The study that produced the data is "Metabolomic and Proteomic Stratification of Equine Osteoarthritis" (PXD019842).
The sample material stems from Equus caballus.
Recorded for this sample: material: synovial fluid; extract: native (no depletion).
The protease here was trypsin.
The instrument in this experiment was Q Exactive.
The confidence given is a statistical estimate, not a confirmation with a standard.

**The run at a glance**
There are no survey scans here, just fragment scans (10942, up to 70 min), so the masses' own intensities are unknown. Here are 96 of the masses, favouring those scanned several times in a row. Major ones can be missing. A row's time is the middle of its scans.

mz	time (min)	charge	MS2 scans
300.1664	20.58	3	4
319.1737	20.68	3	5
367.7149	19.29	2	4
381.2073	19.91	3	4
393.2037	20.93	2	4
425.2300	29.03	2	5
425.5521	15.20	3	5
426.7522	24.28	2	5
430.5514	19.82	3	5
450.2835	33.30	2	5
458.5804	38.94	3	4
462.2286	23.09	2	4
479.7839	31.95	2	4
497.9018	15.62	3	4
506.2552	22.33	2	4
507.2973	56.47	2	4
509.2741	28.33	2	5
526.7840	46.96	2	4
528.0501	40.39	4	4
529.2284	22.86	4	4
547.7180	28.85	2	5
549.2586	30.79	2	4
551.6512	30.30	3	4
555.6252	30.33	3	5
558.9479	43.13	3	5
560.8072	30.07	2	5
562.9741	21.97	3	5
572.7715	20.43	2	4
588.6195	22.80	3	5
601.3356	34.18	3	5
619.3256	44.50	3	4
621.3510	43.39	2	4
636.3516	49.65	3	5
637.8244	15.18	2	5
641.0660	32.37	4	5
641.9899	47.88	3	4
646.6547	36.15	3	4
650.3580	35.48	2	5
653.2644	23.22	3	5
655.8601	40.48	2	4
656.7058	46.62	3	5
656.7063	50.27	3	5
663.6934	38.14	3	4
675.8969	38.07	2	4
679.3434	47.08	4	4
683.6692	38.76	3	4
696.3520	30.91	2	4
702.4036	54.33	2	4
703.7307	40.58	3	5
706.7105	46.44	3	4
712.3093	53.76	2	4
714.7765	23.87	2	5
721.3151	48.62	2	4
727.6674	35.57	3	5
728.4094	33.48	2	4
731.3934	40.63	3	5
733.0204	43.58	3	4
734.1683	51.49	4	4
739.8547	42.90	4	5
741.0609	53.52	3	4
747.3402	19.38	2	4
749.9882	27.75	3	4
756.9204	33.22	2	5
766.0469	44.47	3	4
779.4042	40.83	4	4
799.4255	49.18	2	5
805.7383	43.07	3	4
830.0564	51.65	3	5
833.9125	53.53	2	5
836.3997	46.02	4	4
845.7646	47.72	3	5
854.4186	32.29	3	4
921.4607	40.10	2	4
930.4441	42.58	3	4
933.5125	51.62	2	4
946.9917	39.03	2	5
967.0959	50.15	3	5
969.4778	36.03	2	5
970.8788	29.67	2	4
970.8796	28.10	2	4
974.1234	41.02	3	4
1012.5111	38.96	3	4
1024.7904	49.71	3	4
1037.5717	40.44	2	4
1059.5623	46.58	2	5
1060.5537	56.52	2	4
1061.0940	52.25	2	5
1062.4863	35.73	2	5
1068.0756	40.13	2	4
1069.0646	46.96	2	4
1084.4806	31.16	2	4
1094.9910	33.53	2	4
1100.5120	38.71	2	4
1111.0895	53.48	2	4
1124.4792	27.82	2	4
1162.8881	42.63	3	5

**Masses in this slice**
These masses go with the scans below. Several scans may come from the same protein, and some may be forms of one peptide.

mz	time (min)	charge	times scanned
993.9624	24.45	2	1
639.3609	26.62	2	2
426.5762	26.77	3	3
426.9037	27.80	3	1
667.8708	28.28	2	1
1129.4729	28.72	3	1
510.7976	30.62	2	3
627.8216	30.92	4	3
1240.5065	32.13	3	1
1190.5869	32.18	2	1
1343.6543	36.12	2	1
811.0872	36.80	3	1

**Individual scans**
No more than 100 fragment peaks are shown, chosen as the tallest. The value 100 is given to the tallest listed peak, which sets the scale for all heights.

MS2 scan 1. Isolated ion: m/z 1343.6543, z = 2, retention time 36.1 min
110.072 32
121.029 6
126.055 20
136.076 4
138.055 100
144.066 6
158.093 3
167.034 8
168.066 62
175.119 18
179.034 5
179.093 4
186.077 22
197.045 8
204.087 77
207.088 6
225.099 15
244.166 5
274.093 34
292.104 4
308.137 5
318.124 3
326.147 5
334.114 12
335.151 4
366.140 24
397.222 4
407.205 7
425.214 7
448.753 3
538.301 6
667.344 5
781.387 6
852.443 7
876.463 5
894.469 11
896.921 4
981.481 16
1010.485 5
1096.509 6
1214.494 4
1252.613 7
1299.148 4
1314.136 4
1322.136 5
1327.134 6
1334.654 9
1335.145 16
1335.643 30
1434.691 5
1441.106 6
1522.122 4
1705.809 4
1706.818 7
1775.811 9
Ranking:
1) HSTVLENLPQEADRDEYQLLC(+57.02)R (99%)
Matched peaks: 110.072 is imm H, 1335.643 is precursor-NH3++ isotope, 175.119 is y1, 1335.145 is precursor-NH3++, 981.481 is y7, 225.099 is b2, 894.469 is b8, 1775.811 is y14-NH3, 1334.654 is precursor-H2O++, 425.214 is b4, 852.443 is y6, 1252.613 is y9, 407.205 is b4-H2O, 1706.818 is b15 isotope, 207.088 is b2-H2O, 781.387 is b7, 538.301 is b5, 1096.509 is y8, 1010.485 is y16++, 667.344 is b6, 308.137 is b3-H2O, 876.463 is b8-H2O, 1434.691 is b13, 326.147 is b3, 397.222 is a4, 1705.809 is b15, 335.151 is y2, 136.076 is imm Y, 896.921 is y14++, 158.093 is y1-NH3, 318.124 is y2-NH3

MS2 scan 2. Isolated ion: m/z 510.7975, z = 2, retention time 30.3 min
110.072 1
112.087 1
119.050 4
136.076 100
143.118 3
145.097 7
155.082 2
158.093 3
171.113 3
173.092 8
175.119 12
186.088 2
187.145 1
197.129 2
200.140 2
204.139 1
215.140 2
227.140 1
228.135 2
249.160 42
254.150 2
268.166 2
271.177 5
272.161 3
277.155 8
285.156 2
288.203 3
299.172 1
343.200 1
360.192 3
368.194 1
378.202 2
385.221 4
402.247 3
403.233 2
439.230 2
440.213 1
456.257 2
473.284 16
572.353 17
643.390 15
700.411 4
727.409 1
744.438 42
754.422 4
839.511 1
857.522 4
Ranking:
1) YLTAVANLR (99%)
Matched peaks: 136.076 is imm Y, 249.160 is a2, 744.438 is y7, 572.353 is y5, 473.284 is y4, 643.390 is y6, 175.119 is y1, 277.155 is b2, 173.092 is internal-TA, 145.097 is internal-TA-CO, 271.177 is y2-NH3, 857.522 is y8, 385.221 is y3-NH3, 272.161 is internal-TAV, 360.192 is b3-H2O, 402.247 is y3, 158.093 is y1-NH3, 143.118 is internal-AV-CO, 288.203 is y2, 171.113 is internal-AV, 186.088 is internal-AN, 285.156 is internal-VAN, 456.257 is y4-NH3, 197.129 is internal-LT-H2O, 215.140 is internal-LT, 378.202 is b3, 228.135 is internal-NL, 254.150 is internal-TAV-H2O, 200.140 is internal-NL-CO, 155.082 is internal-TA-H2O, 187.145 is internal-LT-CO, 839.511 is y8-H2O, 299.172 is internal-ANL, 112.087 is imm R-NH3, 727.409 is y7-NH3, 343.200 is internal-TAVA

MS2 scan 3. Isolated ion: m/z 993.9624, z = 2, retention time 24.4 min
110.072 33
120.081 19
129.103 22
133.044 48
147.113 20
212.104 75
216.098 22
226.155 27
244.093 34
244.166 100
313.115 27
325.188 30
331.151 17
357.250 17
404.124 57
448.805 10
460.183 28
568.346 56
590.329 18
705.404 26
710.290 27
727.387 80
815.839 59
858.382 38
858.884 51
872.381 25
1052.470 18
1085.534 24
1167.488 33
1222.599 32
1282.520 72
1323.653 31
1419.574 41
Ranking:
1) NEC(+57.02)FLTHKDDHPNLPK and a sodium ion in place of a proton (+21.982 Da), position not fixed by the fragments (90%)
Matched peaks: 244.166 is y2, 212.104 is internal-PN, 1282.520 is b10, 815.839 is b13++, 404.124 is b3, 568.346 is y5, 133.044 is imm C(cam), 1419.574 is b11, 244.093 is b2, 110.072 is imm H, 1167.488 is b9, 1222.599 is y10, 1323.653 is y11, 325.188 is internal-PNL, 226.155 is y2-H2O, 710.290 is b11++, 705.404 is y6, 872.381 is b14++, 1085.534 is y9, 216.098 is a2, 129.103 is y1-H2O, 147.113 is y1, 120.081 is imm F, 357.250 is y3

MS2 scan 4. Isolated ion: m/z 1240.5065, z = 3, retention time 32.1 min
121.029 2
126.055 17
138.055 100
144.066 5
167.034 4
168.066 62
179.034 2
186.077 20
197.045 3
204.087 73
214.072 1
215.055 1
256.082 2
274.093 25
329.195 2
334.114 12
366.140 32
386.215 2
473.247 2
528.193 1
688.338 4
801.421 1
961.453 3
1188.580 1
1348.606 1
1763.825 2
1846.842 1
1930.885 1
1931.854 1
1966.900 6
Ranking:
1) NSTLC(+57.02)NLC(+57.02)IGSASGPGR plus an N-glycan near 1955 Da; its composition is open, taking the precursor as the M+1 isotope peak (90%)
Matched peaks: 138.055 is ox HexNAc fragment, 204.087 is ox HexNAc, 168.066 is ox HexNAc-2H2O, 366.140 is ox HexHexNAc, 274.093 is ox NeuAc-H2O, 186.077 is ox HexNAc-H2O, 1966.900 is Y1, 144.066 is ox HexNAc fragment, 688.338 is y8, 961.453 is y10, 1763.825 is Y0, 473.247 is y5, 329.195 is y3, 386.215 is y4, 801.421 is y9, 528.193 is ox Hex2HexNAc, 1348.606 is y13, 1188.580 is y12

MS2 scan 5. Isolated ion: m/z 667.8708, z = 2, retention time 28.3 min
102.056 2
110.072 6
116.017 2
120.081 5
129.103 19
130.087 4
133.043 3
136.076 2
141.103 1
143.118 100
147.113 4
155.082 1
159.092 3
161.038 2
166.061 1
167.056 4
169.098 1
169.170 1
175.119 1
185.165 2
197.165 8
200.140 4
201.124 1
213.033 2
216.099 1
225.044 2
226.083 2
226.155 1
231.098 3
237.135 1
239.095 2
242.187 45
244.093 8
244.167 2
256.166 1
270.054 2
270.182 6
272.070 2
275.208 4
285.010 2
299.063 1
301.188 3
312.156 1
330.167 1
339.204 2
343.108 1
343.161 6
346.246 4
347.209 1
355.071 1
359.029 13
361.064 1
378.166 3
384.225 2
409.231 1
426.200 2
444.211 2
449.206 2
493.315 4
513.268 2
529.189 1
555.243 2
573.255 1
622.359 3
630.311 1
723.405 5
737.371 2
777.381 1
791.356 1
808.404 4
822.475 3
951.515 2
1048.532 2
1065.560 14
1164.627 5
Ranking:
1) (+57.02)-LVNEVTEFAKK (90%)
Matched peaks: 143.118 is a1, 242.187 is a2, 129.103 is y1-H2O, 1065.560 is y9, 244.093 is internal-NE, 270.182 is b2, 343.161 is internal-VNE, 1164.627 is y10, 120.081 is imm F, 723.405 is y6, 493.315 is y4, 275.208 is y2, 130.087 is y1-NH3, 147.113 is y1, 346.246 is y3, 200.140 is internal-AK, 378.166 is internal-TEF, 231.098 is internal-TE, 822.475 is y7, 622.359 is y5, 951.515 is y8, 102.056 is imm E, 1048.532 is y9-NH3, 513.268 is b4, 444.211 is internal-NEVT, 449.206 is internal-TEFA, 226.083 is internal-NE-H2O, 384.225 is b3, 216.099 is internal-NE-CO, 201.124 is internal-VT, 347.209 is internal-FAK, 312.156 is internal-EVT-H2O, 330.167 is internal-EVT

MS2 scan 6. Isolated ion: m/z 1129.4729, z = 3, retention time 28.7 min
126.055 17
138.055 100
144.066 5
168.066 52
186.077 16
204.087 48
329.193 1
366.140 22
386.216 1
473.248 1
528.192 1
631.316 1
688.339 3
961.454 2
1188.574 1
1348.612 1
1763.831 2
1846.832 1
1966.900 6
Ranking:
1) NSTLC(+57.02)NLC(+57.02)IGSASGPGR + an N-glycan of composition HexNAc4Hex5 (+1622.582 Da) (site open) (90%)
Matched peaks: 138.055 is ox HexNAc fragment, 168.066 is ox HexNAc-2H2O, 204.087 is ox HexNAc, 366.140 is ox HexHexNAc, 186.077 is ox HexNAc-H2O, 1966.900 is Y1, 144.066 is ox HexNAc fragment, 688.339 is y8, 961.454 is y10, 1763.831 is Y0, 528.192 is ox Hex2HexNAc, 1348.612 is y13, 473.248 is y5, 1188.574 is y12, 386.216 is y4, 631.316 is y7, 329.193 is y3

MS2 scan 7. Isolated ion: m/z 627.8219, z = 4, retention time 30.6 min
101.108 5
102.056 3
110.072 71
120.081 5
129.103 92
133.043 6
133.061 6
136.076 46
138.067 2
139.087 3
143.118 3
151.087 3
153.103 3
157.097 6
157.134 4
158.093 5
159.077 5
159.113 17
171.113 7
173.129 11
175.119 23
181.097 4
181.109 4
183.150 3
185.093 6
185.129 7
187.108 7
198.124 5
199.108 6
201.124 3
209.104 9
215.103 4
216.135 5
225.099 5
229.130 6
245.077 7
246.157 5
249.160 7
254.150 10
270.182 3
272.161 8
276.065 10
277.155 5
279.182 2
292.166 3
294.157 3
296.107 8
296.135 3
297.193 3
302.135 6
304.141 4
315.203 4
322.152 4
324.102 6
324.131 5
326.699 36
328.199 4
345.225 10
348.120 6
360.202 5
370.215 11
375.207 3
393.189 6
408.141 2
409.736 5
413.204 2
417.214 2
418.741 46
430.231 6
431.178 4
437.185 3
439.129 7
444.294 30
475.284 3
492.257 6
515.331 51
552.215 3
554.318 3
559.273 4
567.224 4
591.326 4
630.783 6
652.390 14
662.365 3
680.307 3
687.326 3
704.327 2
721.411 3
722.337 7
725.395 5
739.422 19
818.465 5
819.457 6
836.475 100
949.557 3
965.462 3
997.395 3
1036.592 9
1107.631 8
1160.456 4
Ranking:
1) KSVDEYKDC(+57.02)YLASIPSHAVVAR (99%)
Matched peaks: 836.475 is y8, 110.072 is imm H, 515.331 is y5, 136.076 is imm Y, 418.741 is y8++, 326.699 is y6++, 444.294 is y4, 175.119 is y1, 739.422 is y7, 159.113 is internal-SV-CO, 652.390 is y6, 370.215 is y7++, 173.129 is internal-SI-CO, 254.150 is internal-LAS-H2O, 276.065 is internal-DC(+57.02), 345.225 is y3, 209.104 is internal-HA, 1036.592 is y10, 1107.631 is y11, 296.107 is internal-C(+57.02)Y-CO, 272.161 is internal-LAS, 187.108 is internal-SV, 439.129 is internal-DC(+57.02)Y, 171.113 is internal-AV, 185.129 is internal-LA, 722.337 is b6, 249.160 is internal-YL-CO, 245.077 is internal-DE, 157.097 is internal-PS-CO, 492.257 is internal-PSHAV, 199.108 is b2-NH3, 229.130 is y2-NH3, 430.231 is b4, 393.189 is internal-PSHA, 819.457 is y8-NH3, 324.102 is internal-C(+57.02)Y, 133.043 is imm C(cam), 302.135 is internal-SVD, 185.093 is internal-PS, 216.135 is b2, 409.736 is y8-H2O++, 225.099 is internal-SH, 818.465 is y8-H2O, 101.108 is a1, 277.155 is internal-YL, 158.093 is y1-NH3, 198.124 is b2-H2O, 246.157 is y2, 159.077 is internal-AS, 304.141 is internal-PSH-H2O, 315.203 is b3, 559.273 is b5, 157.134 is internal-LA-CO, 215.103 is internal-VD, 591.326 is internal-PSHAVV, 181.109 is internal-HA-CO, 431.178 is internal-SVDE, 567.224 is internal-YKDC(+57.02), 322.152 is internal-PSH, 328.199 is y3-NH3, 292.166 is internal-YK, 270.182 is internal-AVV, 554.318 is y11++, 949.557 is y9, 475.284 is y9++, 143.118 is internal-AV-CO, 721.411 is y7-H2O, 102.056 is imm E, 296.135 is internal-SHA, 965.462 is b8, 552.215 is internal-DC(+57.02)YL, 297.193 is b3-H2O, 437.185 is internal-C(+57.02)YL, 201.124 is internal-SI, 704.327 is b6-H2O, 408.141 is internal-DEY, 413.204 is b4-NH3

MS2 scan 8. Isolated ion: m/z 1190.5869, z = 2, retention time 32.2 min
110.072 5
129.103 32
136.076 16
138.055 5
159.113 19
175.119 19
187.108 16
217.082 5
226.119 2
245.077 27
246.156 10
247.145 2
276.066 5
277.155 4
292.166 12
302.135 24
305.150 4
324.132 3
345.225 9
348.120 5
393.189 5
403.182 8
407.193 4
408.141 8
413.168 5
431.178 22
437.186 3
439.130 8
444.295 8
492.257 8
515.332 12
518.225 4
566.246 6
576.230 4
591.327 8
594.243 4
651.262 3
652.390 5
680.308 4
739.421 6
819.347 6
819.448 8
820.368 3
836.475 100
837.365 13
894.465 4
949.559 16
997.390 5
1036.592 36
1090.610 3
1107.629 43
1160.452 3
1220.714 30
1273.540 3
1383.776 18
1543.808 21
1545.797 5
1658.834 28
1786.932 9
Relative to scan 7, this peptide measures about 128.10 Da lighter. Shared peaks include that scan's y4, y5, y6, y7, y8, y9, y10 and y11. Moved by the same mass: that scan's b3 to 187.108 (b2 here), b4 to 302.135 (b3 here), b5 to 431.178 (b4 here), b6 to 594.243 (b5 here), b8 to 837.365 (b7 here).
Ranking:
1) SVDEYKDC(+57.02)YLASIPSHAVVAR (99%)
Matched peaks: 836.475 is y8, 1107.629 is y11, 1036.592 is y10, 1220.714 is y12, 1658.834 is y15, 245.077 is internal-DE, 302.135 is b3, 431.178 is b4, 1543.808 is y14, 159.113 is a2, 175.119 is y1, 1383.776 is y13, 136.076 is imm Y, 949.559 is y9, 187.108 is b2, 837.365 is b7, 515.332 is y5, 292.166 is internal-YK, 246.156 is y2, 1786.932 is y16, 345.225 is y3, 492.257 is internal-PSHAV, 444.295 is y4, 403.182 is a4, 439.130 is internal-DC(+57.02)Y, 591.327 is internal-PSHAVV, 819.448 is y8-NH3, 408.141 is internal-DEY, 566.246 is a5, 739.421 is y7, 819.347 is b7-H2O, 110.072 is imm H, 997.390 is b8, 652.390 is y6, 217.082 is internal-DE-CO, 413.168 is b4-H2O, 276.066 is internal-DC(+57.02), 393.189 is internal-PSHA, 576.230 is b5-H2O, 277.155 is internal-YL, 594.243 is b5, 407.193 is internal-YKD, 437.186 is internal-C(+57.02)YL, 1090.610 is y11-NH3, 1273.540 is b10, 1160.452 is b9

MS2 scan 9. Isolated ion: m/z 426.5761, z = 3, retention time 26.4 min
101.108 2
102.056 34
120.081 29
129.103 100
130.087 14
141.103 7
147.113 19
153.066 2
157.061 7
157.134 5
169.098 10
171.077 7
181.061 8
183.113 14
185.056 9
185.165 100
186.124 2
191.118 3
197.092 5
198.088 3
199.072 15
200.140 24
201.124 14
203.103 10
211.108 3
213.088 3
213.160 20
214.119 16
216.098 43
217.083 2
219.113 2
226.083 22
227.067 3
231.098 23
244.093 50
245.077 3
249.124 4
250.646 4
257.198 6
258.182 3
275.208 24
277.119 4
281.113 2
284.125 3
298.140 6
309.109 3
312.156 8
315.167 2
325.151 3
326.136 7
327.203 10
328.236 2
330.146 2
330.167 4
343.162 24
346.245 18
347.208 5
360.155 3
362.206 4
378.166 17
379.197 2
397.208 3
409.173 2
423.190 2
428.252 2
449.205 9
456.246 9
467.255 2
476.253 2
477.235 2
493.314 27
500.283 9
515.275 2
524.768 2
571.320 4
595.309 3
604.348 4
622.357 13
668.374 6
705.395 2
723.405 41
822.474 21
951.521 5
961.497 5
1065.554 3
Compared with scan 5, this peptide measures about 57.02 Da lighter. Shared peaks include scan 5's y2, y3, y4, y5, y6, y7, y8 and y9. Shifted by that mass: that scan's b2 to 213.160, b3 to 327.203, b4 to 456.246.
Ranking:
1) LVNEVTEFAKK (99%)
Matched peaks: 129.103 is y1-H2O, 185.165 is a2, 723.405 is y6, 102.056 is imm E, 120.081 is imm F, 493.314 is y4, 343.162 is internal-VNE, 275.208 is y2, 822.474 is y7, 213.160 is b2, 147.113 is y1, 346.245 is y3, 378.166 is internal-TEF, 130.087 is y1-NH3, 622.357 is y5, 327.203 is b3, 449.205 is internal-TEFA, 456.246 is b4, 312.156 is internal-EVT-H2O, 257.198 is y2-H2O, 347.208 is internal-FAK, 951.521 is y8, 362.206 is y6++, 604.348 is y5-H2O, 330.167 is internal-EVT, 325.151 is internal-VNE-H2O, 258.182 is y2-NH3, 360.155 is internal-TEF-H2O, 1065.554 is y9, 477.235 is internal-VTEF, 101.108 is imm K, 428.252 is a4, 467.255 is y8-H2O++, 705.395 is y6-H2O, 328.236 is y3-H2O, 476.253 is internal-EFAK, 524.768 is y9-NH3++

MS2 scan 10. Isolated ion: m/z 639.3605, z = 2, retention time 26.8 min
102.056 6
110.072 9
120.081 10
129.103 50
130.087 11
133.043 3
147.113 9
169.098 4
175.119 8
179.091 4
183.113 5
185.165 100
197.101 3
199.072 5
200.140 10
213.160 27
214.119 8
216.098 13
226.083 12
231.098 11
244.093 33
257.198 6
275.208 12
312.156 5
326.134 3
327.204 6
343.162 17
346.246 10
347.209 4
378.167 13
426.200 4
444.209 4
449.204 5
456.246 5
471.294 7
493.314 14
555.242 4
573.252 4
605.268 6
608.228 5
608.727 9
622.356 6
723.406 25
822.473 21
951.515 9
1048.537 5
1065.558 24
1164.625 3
Same neutral mass as scan 9, at another charge and at about the same time. The peaks in common include scan 9's y2, y3, y4, y5, y6, y7, y8 and y9.
Ranking:
1) LVNEVTEFAKK (99%)
Matched peaks: 185.165 is a2, 129.103 is y1-H2O, 244.093 is internal-NE, 213.160 is b2, 723.406 is y6, 1065.558 is y9, 822.473 is y7, 343.162 is internal-VNE, 493.314 is y4, 378.167 is internal-TEF, 216.098 is internal-NE-CO, 275.208 is y2, 226.083 is internal-NE-H2O, 231.098 is internal-TE, 130.087 is y1-NH3, 346.246 is y3, 200.140 is internal-AK, 120.081 is imm F, 147.113 is y1, 951.515 is y8, 214.119 is internal-VN, 327.204 is b3, 102.056 is imm E, 622.356 is y5, 257.198 is y2-H2O, 456.246 is b4, 449.204 is internal-TEFA, 1048.537 is y9-NH3, 347.209 is internal-FAK, 444.209 is internal-NEVT, 1164.625 is y10

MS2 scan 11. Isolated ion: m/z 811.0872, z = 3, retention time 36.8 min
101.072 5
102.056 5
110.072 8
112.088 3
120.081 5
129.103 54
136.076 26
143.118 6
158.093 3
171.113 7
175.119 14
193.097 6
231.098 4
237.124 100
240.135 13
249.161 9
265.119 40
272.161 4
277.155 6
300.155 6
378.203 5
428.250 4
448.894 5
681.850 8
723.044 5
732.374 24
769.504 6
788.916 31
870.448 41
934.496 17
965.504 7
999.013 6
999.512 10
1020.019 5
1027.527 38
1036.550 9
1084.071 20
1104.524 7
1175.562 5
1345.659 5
Ranking:
1) TYLGEKYLTAVANLRQC(+57.02)STSR (90%)
Matched peaks: 237.124 is a2, 870.448 is y15++, 265.119 is b2, 1027.527 is y18++, 788.916 is y14++, 136.076 is imm Y, 732.374 is y13++, 1084.071 is y19++, 934.496 is y16++, 175.119 is y1, 999.512 is y17++ isotope, 249.161 is internal-YL-CO, 681.850 is y12++, 171.113 is internal-LG, 1104.524 is y9-NH3, 300.155 is internal-LGE, 999.013 is y17++, 277.155 is internal-YL, 143.118 is internal-LG-CO, 1175.562 is y10-NH3, 102.056 is imm E, 101.072 is imm Q, 378.203 is b3, 1345.659 is y12-NH3, 272.161 is internal-TAV, 428.250 is internal-LGEK, 112.088 is imm R-NH3, 158.093 is y1-NH3

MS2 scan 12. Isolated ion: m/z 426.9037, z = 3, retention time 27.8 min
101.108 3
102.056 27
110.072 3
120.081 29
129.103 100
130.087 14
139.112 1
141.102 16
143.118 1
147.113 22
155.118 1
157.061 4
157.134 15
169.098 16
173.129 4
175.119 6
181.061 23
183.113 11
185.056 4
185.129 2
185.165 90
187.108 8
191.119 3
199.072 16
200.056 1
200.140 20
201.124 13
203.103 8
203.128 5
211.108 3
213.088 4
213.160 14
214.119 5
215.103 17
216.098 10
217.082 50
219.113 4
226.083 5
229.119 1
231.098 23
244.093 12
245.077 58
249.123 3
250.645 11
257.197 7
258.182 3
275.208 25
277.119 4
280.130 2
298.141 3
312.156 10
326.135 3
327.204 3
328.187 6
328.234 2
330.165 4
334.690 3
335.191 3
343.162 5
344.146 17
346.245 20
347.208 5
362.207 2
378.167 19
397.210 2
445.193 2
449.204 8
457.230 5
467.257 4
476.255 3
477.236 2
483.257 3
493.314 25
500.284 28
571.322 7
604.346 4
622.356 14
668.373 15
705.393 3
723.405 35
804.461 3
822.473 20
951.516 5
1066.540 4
Relative to scan 9, the neutral mass is about 0.98 Da heavier. The peaks in common include that scan's y2, y3, y4, y5, y6, y6++, y7 and y8. Shifted by that mass: that scan's b3 to 328.187, b4 to 457.230, y9 to 1066.540.
Ranking:
1) LVN(+0.98)EVTEFAKK (99%)
Matched peaks: 129.103 is y1-H2O, 185.165 is a2, 723.405 is y6, 120.081 is imm F, 102.056 is imm E, 493.314 is y4, 275.208 is y2, 147.113 is y1, 346.245 is y3, 822.473 is y7, 378.167 is internal-TEF, 344.146 is internal-VN(+0.98)E, 213.160 is b2, 130.087 is y1-NH3, 622.356 is y5, 312.156 is internal-EVT-H2O, 449.204 is internal-TEFA, 257.197 is y2-H2O, 328.187 is b3, 457.230 is b4, 347.208 is internal-FAK, 951.516 is y8, 604.346 is y5-H2O, 467.257 is y8-H2O++, 330.165 is internal-EVT, 1066.540 is y9, 804.461 is y7-H2O, 326.135 is internal-VN(+0.98)E-H2O, 258.182 is y2-NH3, 101.108 is imm K, 476.255 is internal-EFAK, 705.393 is y6-H2O, 328.234 is y3-H2O, 477.236 is internal-VTEF, 445.193 is internal-N(+0.98)EVT, 362.207 is y6++

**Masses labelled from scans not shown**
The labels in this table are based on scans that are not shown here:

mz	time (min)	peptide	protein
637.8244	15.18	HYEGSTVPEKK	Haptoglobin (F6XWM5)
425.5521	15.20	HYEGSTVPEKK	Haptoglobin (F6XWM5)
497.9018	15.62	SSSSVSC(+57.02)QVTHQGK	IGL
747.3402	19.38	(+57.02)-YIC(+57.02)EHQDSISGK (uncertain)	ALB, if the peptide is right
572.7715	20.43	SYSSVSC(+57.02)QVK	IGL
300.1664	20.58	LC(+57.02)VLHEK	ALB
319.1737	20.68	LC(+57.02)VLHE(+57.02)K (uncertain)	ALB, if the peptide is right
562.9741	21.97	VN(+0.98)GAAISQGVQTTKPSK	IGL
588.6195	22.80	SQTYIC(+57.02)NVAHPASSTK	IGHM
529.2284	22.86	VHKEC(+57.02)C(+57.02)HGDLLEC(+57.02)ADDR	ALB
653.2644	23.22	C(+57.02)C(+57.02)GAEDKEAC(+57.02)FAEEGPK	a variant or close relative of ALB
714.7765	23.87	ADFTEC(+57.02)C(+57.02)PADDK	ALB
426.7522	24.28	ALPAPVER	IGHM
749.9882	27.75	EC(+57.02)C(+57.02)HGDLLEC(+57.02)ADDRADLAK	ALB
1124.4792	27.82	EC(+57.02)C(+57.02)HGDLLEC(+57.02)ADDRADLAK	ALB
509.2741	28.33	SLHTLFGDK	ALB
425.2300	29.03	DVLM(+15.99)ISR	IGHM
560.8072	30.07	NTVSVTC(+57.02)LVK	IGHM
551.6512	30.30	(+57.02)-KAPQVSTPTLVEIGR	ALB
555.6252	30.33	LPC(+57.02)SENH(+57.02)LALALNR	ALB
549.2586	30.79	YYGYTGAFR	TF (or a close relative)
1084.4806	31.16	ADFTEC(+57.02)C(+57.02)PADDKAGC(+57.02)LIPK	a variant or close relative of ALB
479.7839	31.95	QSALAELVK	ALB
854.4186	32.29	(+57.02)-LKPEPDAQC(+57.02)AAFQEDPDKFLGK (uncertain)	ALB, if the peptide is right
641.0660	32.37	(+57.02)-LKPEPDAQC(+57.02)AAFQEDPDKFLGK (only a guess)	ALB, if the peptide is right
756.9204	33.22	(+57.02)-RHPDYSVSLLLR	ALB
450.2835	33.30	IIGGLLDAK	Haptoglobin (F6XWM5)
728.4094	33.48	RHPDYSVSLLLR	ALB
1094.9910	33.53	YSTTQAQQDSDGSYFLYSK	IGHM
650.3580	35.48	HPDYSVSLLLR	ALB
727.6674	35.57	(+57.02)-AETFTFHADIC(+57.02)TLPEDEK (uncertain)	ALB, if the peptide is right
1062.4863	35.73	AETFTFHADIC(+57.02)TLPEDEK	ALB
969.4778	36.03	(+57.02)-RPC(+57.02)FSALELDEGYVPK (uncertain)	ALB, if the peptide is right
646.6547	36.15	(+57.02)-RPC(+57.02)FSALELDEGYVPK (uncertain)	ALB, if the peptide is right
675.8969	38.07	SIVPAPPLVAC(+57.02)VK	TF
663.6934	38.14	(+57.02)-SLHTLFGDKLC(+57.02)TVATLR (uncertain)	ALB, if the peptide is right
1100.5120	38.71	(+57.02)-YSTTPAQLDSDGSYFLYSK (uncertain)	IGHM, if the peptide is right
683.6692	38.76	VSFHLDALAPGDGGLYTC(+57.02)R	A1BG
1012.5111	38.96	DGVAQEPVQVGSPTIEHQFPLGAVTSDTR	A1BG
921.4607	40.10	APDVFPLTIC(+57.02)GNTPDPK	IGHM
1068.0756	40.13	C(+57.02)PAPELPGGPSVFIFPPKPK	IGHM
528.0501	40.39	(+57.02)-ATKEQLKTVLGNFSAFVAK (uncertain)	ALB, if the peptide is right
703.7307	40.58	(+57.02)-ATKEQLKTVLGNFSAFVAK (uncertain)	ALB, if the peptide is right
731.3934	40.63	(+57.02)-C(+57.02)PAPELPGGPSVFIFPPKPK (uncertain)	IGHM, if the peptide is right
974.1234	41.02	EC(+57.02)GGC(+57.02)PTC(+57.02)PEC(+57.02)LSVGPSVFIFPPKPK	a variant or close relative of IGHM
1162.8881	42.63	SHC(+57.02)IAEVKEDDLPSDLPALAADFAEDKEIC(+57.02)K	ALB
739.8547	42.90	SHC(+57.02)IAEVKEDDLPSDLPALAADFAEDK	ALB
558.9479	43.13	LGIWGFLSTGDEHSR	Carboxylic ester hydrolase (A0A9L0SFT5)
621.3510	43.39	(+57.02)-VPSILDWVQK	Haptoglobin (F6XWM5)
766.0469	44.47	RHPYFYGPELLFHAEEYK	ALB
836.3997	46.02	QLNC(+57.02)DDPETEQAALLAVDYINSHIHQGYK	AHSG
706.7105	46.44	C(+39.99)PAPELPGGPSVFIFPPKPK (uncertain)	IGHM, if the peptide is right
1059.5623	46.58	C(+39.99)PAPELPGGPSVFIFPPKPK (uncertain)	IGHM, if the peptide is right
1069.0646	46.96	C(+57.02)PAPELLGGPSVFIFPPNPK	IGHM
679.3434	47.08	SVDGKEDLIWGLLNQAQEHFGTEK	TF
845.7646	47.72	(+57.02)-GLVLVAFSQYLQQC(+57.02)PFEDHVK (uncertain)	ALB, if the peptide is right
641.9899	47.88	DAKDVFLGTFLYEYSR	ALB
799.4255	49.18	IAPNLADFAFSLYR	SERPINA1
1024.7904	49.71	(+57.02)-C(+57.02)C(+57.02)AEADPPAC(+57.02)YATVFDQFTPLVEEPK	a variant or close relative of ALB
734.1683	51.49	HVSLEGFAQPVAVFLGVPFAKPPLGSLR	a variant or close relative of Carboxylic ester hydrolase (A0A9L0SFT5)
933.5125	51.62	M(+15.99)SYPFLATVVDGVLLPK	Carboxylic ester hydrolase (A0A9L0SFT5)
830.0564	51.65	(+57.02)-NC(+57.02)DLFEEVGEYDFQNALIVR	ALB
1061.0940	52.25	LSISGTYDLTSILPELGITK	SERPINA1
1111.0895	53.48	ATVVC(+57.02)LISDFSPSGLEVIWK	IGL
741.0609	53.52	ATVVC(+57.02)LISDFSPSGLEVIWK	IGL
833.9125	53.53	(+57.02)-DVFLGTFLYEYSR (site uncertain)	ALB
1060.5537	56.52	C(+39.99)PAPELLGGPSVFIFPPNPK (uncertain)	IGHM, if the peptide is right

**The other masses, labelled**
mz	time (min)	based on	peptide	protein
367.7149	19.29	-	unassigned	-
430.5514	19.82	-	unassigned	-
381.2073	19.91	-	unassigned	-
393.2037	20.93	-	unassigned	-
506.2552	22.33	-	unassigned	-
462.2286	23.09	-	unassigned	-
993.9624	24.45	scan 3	NEC(+57.02)FLTHKDDHPNLPK with a sodium ion in place of a proton (+21.982 Da); the site is not settled	ALB
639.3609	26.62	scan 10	LVNEVTEFAKK	ALB
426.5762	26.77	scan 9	LVNEVTEFAKK	ALB
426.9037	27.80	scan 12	LVN(+0.98)EVTEFAKK	ALB
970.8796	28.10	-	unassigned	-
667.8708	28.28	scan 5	(+57.02)-LVNEVTEFAKK	ALB
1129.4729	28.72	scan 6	NSTLC(+57.02)NLC(+57.02)IGSASGPGR and an N-glycan of composition HexNAc4Hex5 (+1622.582 Da), position not fixed by the fragments	TF
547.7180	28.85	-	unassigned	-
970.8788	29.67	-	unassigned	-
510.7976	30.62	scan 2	YLTAVANLR	TF
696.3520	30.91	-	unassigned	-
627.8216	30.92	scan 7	KSVDEYKDC(+57.02)YLASIPSHAVVAR	TF
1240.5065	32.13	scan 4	NSTLC(+57.02)NLC(+57.02)IGSASGPGR carrying about 1955 Da of N-glycan of unsettled composition, taking the precursor as the M+1 isotope peak	TF
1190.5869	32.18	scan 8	SVDEYKDC(+57.02)YLASIPSHAVVAR	TF
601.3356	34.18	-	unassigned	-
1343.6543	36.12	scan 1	HSTVLENLPQEADRDEYQLLC(+57.02)R	TF
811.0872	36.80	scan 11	TYLGEKYLTAVANLRQC(+57.02)STSR	TF
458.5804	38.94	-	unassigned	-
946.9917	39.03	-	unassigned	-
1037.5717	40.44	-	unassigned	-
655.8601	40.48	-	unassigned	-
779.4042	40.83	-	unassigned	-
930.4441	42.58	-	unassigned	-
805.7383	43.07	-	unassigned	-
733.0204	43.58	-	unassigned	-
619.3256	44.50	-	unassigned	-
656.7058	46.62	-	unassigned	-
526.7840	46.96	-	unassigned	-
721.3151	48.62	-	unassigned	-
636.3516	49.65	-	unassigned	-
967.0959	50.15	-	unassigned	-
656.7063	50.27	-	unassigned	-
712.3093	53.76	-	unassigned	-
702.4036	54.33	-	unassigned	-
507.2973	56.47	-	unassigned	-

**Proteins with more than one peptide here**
- Scans 1, 2, 4, 6, 7, 8 and 11: 6 peptides of Serotransferrin (TF, P27425). These scans cover residues 228-249, 254-275, 515-531 and 676-696 of its 706 residues.
- Scans 3, 5, 9, 10 and 12: 2 peptides of Albumin (ALB, P35747). These scans cover residues 66-76 and 123-138 of its 607 residues.